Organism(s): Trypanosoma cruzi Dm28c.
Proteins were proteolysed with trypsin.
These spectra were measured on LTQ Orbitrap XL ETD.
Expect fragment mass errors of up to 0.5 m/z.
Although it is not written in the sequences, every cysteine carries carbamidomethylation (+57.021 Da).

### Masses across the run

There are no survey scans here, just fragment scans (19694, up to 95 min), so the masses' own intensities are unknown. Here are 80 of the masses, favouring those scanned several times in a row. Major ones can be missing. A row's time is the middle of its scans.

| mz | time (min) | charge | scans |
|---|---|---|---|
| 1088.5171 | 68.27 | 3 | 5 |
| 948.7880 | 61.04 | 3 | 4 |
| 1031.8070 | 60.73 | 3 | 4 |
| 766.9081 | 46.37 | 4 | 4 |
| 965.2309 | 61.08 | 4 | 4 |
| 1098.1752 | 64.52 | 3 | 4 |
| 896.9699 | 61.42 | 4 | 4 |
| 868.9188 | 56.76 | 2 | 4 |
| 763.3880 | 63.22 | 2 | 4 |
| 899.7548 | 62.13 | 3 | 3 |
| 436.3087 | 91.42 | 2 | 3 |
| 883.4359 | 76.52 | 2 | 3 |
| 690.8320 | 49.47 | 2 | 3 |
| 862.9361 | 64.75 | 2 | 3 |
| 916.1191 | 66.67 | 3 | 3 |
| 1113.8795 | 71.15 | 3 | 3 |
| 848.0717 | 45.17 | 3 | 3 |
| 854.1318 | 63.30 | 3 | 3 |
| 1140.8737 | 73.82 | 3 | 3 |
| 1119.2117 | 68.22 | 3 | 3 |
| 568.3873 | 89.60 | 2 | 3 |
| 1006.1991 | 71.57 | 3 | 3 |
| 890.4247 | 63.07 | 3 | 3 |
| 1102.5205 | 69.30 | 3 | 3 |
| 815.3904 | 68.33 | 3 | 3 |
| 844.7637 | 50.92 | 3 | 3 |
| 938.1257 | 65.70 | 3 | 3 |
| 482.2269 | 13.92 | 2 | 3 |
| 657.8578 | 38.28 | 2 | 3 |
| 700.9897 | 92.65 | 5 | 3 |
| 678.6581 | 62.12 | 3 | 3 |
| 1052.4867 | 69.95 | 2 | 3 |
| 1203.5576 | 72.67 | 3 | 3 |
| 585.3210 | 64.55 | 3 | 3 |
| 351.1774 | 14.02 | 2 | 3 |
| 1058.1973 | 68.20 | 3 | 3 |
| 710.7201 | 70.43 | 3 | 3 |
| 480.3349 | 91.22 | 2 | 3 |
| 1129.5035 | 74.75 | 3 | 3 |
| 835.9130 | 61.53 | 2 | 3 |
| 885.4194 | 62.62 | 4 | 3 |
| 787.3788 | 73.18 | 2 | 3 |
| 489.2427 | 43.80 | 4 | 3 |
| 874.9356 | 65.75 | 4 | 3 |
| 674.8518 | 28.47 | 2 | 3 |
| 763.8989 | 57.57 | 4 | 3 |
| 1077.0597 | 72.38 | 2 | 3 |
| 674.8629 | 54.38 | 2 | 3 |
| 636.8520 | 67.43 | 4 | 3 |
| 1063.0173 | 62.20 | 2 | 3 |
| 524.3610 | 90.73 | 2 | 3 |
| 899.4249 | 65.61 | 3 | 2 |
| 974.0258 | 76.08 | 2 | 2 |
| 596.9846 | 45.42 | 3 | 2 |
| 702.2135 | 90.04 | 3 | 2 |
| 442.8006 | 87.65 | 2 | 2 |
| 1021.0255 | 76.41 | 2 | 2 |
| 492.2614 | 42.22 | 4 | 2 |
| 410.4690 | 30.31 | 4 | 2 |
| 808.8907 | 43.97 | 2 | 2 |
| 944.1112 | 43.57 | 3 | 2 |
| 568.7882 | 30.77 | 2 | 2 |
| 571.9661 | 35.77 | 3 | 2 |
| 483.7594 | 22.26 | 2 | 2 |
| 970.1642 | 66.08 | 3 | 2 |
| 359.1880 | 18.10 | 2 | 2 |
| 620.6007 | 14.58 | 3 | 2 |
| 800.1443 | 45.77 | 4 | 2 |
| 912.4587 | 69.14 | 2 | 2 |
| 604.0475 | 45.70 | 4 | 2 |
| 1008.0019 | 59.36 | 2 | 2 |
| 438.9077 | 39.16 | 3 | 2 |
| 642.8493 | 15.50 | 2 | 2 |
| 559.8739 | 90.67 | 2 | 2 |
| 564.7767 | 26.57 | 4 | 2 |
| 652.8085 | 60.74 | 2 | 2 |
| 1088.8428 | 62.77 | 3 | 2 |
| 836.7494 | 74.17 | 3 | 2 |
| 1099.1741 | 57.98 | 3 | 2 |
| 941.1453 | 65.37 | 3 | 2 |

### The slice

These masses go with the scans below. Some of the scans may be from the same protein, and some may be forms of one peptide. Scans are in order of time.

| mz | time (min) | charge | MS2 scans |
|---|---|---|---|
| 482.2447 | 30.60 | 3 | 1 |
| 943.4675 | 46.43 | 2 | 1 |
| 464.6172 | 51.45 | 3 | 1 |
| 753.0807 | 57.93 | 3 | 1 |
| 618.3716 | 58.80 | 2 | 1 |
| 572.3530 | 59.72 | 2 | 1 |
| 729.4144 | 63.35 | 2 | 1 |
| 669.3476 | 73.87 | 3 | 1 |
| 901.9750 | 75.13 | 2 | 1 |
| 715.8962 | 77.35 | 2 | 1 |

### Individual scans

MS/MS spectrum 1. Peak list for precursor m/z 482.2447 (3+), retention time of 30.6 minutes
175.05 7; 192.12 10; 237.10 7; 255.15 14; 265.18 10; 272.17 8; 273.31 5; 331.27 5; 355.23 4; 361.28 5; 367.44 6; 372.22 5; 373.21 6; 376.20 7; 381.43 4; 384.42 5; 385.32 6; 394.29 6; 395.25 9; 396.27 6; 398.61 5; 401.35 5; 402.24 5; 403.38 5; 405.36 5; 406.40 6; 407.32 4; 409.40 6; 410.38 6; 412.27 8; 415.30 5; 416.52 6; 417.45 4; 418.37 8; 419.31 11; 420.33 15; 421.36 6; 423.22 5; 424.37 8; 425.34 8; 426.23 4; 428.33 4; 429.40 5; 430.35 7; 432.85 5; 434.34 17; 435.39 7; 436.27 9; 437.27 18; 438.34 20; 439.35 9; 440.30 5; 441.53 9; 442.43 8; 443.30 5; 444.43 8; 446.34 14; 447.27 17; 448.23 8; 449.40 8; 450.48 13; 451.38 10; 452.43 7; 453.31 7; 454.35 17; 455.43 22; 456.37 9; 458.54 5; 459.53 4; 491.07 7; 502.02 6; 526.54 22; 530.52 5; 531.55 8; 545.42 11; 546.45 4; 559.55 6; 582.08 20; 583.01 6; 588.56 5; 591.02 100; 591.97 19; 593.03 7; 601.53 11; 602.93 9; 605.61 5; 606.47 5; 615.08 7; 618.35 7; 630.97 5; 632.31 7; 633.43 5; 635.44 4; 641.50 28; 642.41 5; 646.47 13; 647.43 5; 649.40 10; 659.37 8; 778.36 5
ID: YTEALAHNPSSVR
Est. probability: 99%
Source protein: J domain-containing protein (TCDM_06728, V5BKH0)
Assigned peaks:
265.18,b2
361.28,y3
434.34,y8²⁺
447.27,b4-H2O
526.54,y10²⁺
545.42,y5
546.45,y5 13C
591.02,y11²⁺
641.50,y12²⁺
649.40,b6
659.37,y6

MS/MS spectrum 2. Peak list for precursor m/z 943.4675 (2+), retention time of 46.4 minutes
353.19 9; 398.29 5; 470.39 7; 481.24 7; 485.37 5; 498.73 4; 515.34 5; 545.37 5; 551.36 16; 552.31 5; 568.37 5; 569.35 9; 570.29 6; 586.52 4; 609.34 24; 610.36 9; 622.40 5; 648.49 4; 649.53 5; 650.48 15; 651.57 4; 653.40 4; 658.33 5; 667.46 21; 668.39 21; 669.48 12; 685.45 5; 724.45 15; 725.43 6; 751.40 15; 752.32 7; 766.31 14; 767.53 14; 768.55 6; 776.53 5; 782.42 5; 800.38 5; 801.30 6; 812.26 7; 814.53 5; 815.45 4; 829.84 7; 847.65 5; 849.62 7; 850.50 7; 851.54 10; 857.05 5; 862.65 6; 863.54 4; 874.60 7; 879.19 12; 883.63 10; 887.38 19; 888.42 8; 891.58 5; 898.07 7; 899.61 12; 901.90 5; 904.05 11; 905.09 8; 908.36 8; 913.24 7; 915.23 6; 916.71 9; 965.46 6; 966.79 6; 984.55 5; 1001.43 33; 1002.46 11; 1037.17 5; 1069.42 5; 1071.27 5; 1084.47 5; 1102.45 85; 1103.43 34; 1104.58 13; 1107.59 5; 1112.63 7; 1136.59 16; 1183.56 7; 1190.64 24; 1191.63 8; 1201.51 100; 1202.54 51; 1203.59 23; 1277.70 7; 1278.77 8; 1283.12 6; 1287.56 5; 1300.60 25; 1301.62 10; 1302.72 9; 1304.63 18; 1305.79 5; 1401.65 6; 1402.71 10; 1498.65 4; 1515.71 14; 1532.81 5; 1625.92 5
ID: LGVTNTVVTNYDGAGYNK
Est. probability: 99%
Source protein: Nucleolar protein (TCDM_05566, V5BIK5)
Assigned peaks:
353.19,b4-H2O
481.24,y4
485.37,b5
552.31,y5
568.37,b6-H2O
569.35,b6-NH3
609.34,y6
610.36,y6 13C
667.46,b7-H2O
685.45,b7
724.45,y7
725.43,y7 13C
766.31,b8-H2O
887.38,y8
888.42,y8 13C
1001.43,y9
1002.46,y9 13C
1084.47,y10-H2O
1102.45,y10
1103.43,y10 13C
1183.56,y11-H2O
1201.51,y11
1202.54,y11 13C
1277.70,b12
1300.60,y12
1301.62,y12 13C
1401.65,y13
1498.65,y14-NH3
1515.71,y14
1625.92,b16

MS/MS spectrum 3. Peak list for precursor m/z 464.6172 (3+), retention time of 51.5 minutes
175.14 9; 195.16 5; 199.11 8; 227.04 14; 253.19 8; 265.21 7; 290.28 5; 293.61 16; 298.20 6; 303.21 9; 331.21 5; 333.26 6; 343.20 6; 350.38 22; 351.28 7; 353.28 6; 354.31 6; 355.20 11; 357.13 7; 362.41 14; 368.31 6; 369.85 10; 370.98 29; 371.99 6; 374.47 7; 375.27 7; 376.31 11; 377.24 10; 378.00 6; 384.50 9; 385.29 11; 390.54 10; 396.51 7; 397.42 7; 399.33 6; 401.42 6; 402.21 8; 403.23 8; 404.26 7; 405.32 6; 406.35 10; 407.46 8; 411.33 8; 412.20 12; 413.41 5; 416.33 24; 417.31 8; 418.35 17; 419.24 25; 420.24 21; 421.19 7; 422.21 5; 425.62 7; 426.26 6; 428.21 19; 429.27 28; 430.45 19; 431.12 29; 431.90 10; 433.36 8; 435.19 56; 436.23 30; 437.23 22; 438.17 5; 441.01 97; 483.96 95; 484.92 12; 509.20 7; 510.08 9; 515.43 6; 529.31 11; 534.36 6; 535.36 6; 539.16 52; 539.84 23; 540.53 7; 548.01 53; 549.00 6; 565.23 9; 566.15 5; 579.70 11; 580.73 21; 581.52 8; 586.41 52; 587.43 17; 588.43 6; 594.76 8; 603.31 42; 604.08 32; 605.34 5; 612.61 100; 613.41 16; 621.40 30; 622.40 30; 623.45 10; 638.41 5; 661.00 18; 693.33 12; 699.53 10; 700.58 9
ID: APEQGPLLGLLKR
Est. probability: 99%
Source protein: Cytochrome-b5 reductase (TCDM_06433, V5DCP7)
Assigned peaks:
175.14,y1
298.20,b3
303.21,y2
350.38,y6²⁺
416.33,y3
417.31,y3 13C
426.26,b4
441.01,y12³⁺
483.96,y9²⁺
529.31,y4
548.01,y10²⁺
586.41,y5
587.43,y5 13C
612.61,y11²⁺
661.00,y12²⁺
693.33,b7
699.53,y6

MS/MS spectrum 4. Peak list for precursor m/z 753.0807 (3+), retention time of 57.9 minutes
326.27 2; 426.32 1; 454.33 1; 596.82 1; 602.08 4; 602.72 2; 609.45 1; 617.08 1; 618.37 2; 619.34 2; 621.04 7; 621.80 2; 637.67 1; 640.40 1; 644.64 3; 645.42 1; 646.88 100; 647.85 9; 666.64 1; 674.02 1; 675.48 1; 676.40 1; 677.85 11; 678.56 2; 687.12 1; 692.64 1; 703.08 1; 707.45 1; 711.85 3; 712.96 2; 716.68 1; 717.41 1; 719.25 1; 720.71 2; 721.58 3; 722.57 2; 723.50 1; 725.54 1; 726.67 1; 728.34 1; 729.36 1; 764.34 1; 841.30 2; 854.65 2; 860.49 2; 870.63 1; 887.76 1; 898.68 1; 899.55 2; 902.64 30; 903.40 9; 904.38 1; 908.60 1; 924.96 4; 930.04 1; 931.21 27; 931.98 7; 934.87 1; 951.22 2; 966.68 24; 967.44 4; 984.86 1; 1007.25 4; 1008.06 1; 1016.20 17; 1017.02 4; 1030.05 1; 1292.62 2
ID: ILVAGPPSM[Oxidation]LAEVAGDKVFAAGK
Est. probability: 90%
Source protein: Cytochrome-b5 reductase (TCDM_06433, V5DCP7)
Assigned peaks:
602.08,y18³⁺
621.04,y19³⁺
677.85,y21³⁺
711.85,b15²⁺
902.64,y18²⁺
931.21,y19²⁺
966.68,y20²⁺
1007.25,y21-H2O²⁺
1016.20,y21²⁺

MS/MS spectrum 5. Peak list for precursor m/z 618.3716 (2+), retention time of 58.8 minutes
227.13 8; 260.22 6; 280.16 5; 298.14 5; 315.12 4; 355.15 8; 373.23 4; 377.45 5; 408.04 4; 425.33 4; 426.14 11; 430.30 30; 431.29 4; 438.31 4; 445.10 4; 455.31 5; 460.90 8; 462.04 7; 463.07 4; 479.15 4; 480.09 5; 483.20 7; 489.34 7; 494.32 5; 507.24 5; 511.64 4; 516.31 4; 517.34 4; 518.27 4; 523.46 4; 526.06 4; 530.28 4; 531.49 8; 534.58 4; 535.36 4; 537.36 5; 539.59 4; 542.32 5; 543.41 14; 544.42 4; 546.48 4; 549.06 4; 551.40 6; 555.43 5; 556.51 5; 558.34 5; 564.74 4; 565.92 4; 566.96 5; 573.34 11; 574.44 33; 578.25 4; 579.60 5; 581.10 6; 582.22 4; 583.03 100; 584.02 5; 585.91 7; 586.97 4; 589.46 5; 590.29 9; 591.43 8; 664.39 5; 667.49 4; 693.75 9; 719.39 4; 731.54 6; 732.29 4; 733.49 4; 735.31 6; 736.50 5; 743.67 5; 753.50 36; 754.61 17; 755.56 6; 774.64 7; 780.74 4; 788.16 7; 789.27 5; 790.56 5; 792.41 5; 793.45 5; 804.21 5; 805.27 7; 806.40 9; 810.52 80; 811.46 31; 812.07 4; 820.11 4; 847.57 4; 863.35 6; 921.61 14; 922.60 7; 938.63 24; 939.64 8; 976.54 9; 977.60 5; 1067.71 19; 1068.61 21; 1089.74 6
Compared with scan 3, this peptide measures about 156.10 Da lighter. Shared peaks include that scan's b3 and b4. Shifted by that mass, divided by the ion's charge: scan 3's y3 to 260.22 (y2 here), y4 to 373.23 (y3 here), y5 to 430.30 (y4 here), y6 to 543.41 (y5 here), y12²⁺ to 583.03 (y11²⁺ here).
ID: APEQGPLLGLLK
Est. probability: 99%
Source protein: Cytochrome-b5 reductase (TCDM_06433, V5DCP7)
Assigned peaks:
260.22,y2
280.16,b3-H2O
298.14,b3
373.23,y3
426.14,b4
430.30,y4
431.29,y4 13C
455.31,a5
483.20,b5
543.41,y5
544.42,y5 13C
583.03,y11²⁺
753.50,y7
754.61,y7 13C
806.40,b8
810.52,y8
811.46,y8 13C
921.61,y9-NH3
922.60,y9-NH3 13C
938.63,y9
939.64,y9 13C
976.54,b10
977.60,b10 13C
1067.71,y10

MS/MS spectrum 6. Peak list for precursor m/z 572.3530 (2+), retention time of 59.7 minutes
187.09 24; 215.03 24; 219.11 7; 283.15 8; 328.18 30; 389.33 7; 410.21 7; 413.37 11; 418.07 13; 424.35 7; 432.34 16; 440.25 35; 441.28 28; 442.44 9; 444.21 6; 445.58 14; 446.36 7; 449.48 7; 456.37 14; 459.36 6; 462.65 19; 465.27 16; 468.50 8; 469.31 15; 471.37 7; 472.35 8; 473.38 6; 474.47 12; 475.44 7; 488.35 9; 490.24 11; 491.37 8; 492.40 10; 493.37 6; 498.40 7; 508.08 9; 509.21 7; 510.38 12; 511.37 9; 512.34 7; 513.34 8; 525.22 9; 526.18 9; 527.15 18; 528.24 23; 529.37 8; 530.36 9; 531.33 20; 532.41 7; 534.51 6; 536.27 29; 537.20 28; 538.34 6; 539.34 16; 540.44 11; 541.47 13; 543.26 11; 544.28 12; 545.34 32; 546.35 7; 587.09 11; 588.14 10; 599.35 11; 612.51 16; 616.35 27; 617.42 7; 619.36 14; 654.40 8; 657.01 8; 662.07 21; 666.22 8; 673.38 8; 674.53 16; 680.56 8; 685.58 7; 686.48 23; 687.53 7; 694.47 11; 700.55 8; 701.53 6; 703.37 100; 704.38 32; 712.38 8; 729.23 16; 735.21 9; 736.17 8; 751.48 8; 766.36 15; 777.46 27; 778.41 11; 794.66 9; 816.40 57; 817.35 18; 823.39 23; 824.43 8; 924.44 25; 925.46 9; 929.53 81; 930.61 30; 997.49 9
ID: TLLLSAIDAVK
Est. probability: 99%
Source protein: Nucleolar protein (TCDM_05566, V5BIK5)
Assigned peaks:
187.09,a2
215.03,b2
328.18,b3
413.37,a4
432.34,y4
441.28,b4
442.44,b4 13C
465.27,y9²⁺
528.24,b5 or y5-NH3
545.34,y5
546.35,y5 13C
599.35,b6
616.35,y6
617.42,y6 13C
703.37,y7
704.38,y7 13C
712.38,b7
816.40,y8
817.35,y8 13C
929.53,y9
930.61,y9 13C
997.49,b10

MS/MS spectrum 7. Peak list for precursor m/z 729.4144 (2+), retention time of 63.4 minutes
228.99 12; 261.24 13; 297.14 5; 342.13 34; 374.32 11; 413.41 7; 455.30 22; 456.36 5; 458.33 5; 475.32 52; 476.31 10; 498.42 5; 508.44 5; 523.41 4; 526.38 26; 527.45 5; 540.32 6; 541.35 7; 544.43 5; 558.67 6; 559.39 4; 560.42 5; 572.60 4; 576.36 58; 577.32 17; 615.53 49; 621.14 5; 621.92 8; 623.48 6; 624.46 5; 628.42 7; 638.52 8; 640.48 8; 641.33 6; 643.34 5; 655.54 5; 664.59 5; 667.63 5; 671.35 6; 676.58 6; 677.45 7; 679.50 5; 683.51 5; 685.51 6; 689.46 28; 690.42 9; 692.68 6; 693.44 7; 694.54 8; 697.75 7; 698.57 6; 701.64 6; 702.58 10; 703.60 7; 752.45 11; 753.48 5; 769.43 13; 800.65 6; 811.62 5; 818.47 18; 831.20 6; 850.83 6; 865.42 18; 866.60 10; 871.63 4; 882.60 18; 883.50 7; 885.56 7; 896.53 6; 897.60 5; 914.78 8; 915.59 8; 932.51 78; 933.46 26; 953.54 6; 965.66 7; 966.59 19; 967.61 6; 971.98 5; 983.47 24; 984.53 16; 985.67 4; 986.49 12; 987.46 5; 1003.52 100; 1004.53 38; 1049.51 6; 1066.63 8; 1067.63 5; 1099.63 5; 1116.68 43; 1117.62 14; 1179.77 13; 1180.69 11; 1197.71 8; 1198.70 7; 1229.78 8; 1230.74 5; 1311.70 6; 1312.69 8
ID: DILLANELTTLNK
Est. probability: 99%
Source protein: Cytochrome-b5 reductase (TCDM_06433, V5DCP7)
Assigned peaks:
228.99,b2
261.24,y2
342.13,b3
374.32,y3
455.30,b4
456.36,b4 13C
475.32,y4
476.31,y4 13C
498.42,a5
526.38,b5
527.45,b5 13C
576.36,y5
577.32,y5 13C
615.53,y11²⁺
640.48,b6
671.35,y6-H2O
689.46,y6
690.42,y6 13C
752.45,b7-NH3
753.48,b7-NH3 13C
769.43,b7
818.47,y7
865.42,b8-NH3
866.60,b8-NH3 13C
882.60,b8
883.50,b8 13C
915.59,y8-NH3
932.51,y8
933.46,y8 13C
966.59,b9-NH3
967.61,b9-NH3 13C
983.47,b9
984.53,b9 13C
986.49,y9-NH3
987.46,y9-NH3 13C
1003.52,y9
1004.53,y9 13C
1066.63,b10-H2O
1099.63,y10-NH3
1116.68,y10
1117.62,y10 13C
1179.77,b11-H2O
1197.71,b11
1198.70,b11 13C
1229.78,y11
1230.74,y11 13C
1311.70,b12

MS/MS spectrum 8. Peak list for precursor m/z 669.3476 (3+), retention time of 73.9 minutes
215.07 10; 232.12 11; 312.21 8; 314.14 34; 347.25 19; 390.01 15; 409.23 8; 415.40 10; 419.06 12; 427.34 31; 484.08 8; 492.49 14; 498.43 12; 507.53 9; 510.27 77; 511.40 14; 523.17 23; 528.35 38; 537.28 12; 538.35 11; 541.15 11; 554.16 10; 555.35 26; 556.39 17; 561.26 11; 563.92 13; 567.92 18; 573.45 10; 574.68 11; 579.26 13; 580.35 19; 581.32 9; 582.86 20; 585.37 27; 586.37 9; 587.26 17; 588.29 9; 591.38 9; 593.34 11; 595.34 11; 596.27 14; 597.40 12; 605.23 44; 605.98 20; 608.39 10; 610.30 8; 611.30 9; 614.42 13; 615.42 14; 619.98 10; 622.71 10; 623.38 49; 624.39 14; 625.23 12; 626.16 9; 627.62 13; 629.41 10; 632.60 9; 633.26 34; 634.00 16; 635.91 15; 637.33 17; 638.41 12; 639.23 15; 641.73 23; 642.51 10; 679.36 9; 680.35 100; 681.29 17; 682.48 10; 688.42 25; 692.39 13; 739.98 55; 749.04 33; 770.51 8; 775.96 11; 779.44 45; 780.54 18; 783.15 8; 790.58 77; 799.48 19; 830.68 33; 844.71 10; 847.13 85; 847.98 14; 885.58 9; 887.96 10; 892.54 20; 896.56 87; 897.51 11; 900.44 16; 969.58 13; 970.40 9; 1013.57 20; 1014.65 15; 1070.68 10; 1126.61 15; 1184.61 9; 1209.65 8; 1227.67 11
ID: DVVITPEMVGSVVGIYN[Deamidated]GR
Est. probability: 99%
Source protein: Putative 40S ribosomal protein S15 (Tcc2i18.5, Q8ST48)
Assigned peaks:
232.12,y2
314.14,b3
347.25,y3
409.23,b4-H2O
427.34,b4
484.08,b9-H2O²⁺
510.27,y4
511.40,y4 13C
528.35,b5
561.26,y11²⁺
614.42,b12²⁺
623.38,y5
624.39,y5 13C
680.35,y6
681.29,y6 13C
692.39,b14²⁺
739.98,y14²⁺
749.04,b15²⁺
779.44,y7
780.54,y7 13C
790.58,y15²⁺
830.68,b16²⁺
847.13,y16²⁺
896.56,y17²⁺
1209.65,b12-H2O
1227.67,b12

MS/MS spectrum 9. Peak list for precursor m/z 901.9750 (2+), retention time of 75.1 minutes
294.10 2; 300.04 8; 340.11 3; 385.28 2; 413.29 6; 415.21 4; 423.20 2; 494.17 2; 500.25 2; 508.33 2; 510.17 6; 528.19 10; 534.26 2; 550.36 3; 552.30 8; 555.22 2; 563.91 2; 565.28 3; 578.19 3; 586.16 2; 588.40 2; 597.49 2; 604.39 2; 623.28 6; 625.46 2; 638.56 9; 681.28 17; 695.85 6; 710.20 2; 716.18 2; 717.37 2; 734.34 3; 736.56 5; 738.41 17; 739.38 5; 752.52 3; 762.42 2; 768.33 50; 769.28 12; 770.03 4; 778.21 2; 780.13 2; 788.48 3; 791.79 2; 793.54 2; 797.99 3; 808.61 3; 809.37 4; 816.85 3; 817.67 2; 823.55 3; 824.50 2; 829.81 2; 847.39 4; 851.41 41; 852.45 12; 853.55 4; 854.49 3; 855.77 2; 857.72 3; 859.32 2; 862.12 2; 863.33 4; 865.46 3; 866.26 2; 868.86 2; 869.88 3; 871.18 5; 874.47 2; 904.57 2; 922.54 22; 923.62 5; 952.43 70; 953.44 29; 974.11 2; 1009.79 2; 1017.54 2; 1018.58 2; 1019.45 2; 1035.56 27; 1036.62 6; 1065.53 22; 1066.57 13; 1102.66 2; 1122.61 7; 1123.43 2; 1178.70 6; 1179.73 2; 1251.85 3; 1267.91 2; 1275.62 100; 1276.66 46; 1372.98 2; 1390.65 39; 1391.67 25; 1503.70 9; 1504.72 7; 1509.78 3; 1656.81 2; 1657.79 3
ID: GLEIDPLLALSEEEFK
Est. probability: 99%
Source protein: Putative 40S ribosomal protein S15 (Tcc2i18.5, Q8ST48)
Assigned peaks:
294.10,y2
300.04,b3
385.28,a4
413.29,b4
423.20,y3
500.25,a5
510.17,b5-H2O
528.19,b5
534.26,y4-H2O
552.30,y4
638.56,y11²⁺
681.28,y5
695.85,y12²⁺
738.41,b7
739.38,b7 13C
768.33,y6
769.28,y6 13C
816.85,y14²⁺
851.41,b8
852.45,b8 13C
863.33,y7-H2O
904.57,b9-H2O
922.54,b9
923.62,b9 13C
952.43,y8
953.44,y8 13C
1017.54,b10-H2O
1035.56,b10
1036.62,b10 13C
1065.53,y9
1066.57,y9 13C
1122.61,b11
1123.43,b11 13C
1178.70,y10
1179.73,y10 13C
1275.62,y11
1276.66,y11 13C
1390.65,y12
1391.67,y12 13C
1503.70,y13
1504.72,y13 13C
1509.78,b14
1656.81,b15
1657.79,b15 13C

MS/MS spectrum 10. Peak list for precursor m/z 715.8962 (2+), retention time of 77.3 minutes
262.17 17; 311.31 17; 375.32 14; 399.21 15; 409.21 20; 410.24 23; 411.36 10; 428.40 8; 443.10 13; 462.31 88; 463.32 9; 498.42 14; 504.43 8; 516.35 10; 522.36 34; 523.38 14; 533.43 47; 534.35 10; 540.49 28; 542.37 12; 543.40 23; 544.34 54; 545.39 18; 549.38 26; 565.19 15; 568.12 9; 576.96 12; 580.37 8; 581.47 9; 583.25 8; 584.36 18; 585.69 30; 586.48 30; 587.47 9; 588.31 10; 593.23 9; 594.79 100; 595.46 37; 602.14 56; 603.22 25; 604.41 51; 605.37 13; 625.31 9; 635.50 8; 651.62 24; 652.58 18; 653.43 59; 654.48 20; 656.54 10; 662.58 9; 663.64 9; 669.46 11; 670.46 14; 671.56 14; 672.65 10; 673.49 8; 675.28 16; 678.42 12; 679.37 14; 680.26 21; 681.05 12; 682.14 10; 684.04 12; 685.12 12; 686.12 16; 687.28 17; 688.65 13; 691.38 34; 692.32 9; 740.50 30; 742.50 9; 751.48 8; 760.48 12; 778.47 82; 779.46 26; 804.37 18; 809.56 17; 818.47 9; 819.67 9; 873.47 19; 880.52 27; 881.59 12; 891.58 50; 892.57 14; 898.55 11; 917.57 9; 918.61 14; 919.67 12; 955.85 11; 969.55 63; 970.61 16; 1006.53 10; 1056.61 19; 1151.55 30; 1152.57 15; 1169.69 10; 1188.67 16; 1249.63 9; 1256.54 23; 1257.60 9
ID: [Acetyl]-SLPSLLSSAASLSR
Est. probability: 99%
Source protein: Uncharacterized protein (TCDM_04373, V5BGW6)
Assigned peaks:
262.17,y2
375.32,y3
409.21,b4-H2O
462.31,y4
463.32,y4 13C
516.35,y5-NH3
522.36,b5-H2O
523.38,b5-H2O 13C
533.43,y5
534.35,y5 13C
540.49,b5
594.79,y12²⁺
604.41,y6
605.37,y6 13C
635.50,b6-H2O
651.62,y13²⁺
653.43,b6
654.48,b6 13C
691.38,y7
692.32,y7 13C
740.50,b7
760.48,y8-H2O
778.47,y8
779.46,y8 13C
880.52,b9-H2O
881.59,b9-H2O 13C
891.58,y9
892.57,y9 13C
898.55,b9
969.55,b10
970.61,b10 13C
1056.61,b11
1169.69,b12
1188.67,y12

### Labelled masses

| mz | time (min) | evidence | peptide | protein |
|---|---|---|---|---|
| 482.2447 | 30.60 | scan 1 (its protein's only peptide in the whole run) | YTEALAHNPSSVR | J domain-containing protein (V5BKH0) (rests on one peptide) |
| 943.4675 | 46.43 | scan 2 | LGVTNTVVTNYDGAGYNK | Nucleolar protein (V5BIK5) |
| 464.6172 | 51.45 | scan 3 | APEQGPLLGLLKR | Cytochrome-b5 reductase (V5DCP7) |
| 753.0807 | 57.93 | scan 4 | ILVAGPPSM[Oxidation]LAEVAGDKVFAAGK | Cytochrome-b5 reductase (V5DCP7) |
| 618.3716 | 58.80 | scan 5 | APEQGPLLGLLK | Cytochrome-b5 reductase (V5DCP7) |
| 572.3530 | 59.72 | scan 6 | TLLLSAIDAVK | Nucleolar protein (V5BIK5) |
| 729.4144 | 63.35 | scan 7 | DILLANELTTLNK | Cytochrome-b5 reductase (V5DCP7) |
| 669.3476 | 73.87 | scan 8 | DVVITPEMVGSVVGIYN[Deamidated]GR | Tcc2i18.5 |
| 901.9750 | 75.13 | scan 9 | GLEIDPLLALSEEEFK | Tcc2i18.5 |
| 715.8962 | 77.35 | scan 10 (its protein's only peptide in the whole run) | [Acetyl]-SLPSLLSSAASLSR | Uncharacterized protein (V5BGW6) (rests on one peptide) |

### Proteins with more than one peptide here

- Scans 2 and 6: 2 peptides of Nucleolar protein (TCDM_05566, V5BIK5). These scans cover residues 316-333 and 377-387 of its 538 residues.
- Scans 3, 4, 5 and 7: 4 peptides of Cytochrome-b5 reductase (TCDM_06433, V5DCP7). These scans cover residues 73-85 and 129-164 of its 175 residues.
- Scans 8 and 9: 2 peptides of Putative 40S ribosomal protein S15 (Tcc2i18.5, Q8ST48). These scans cover residues 26-41 and 89-107 of its 152 residues.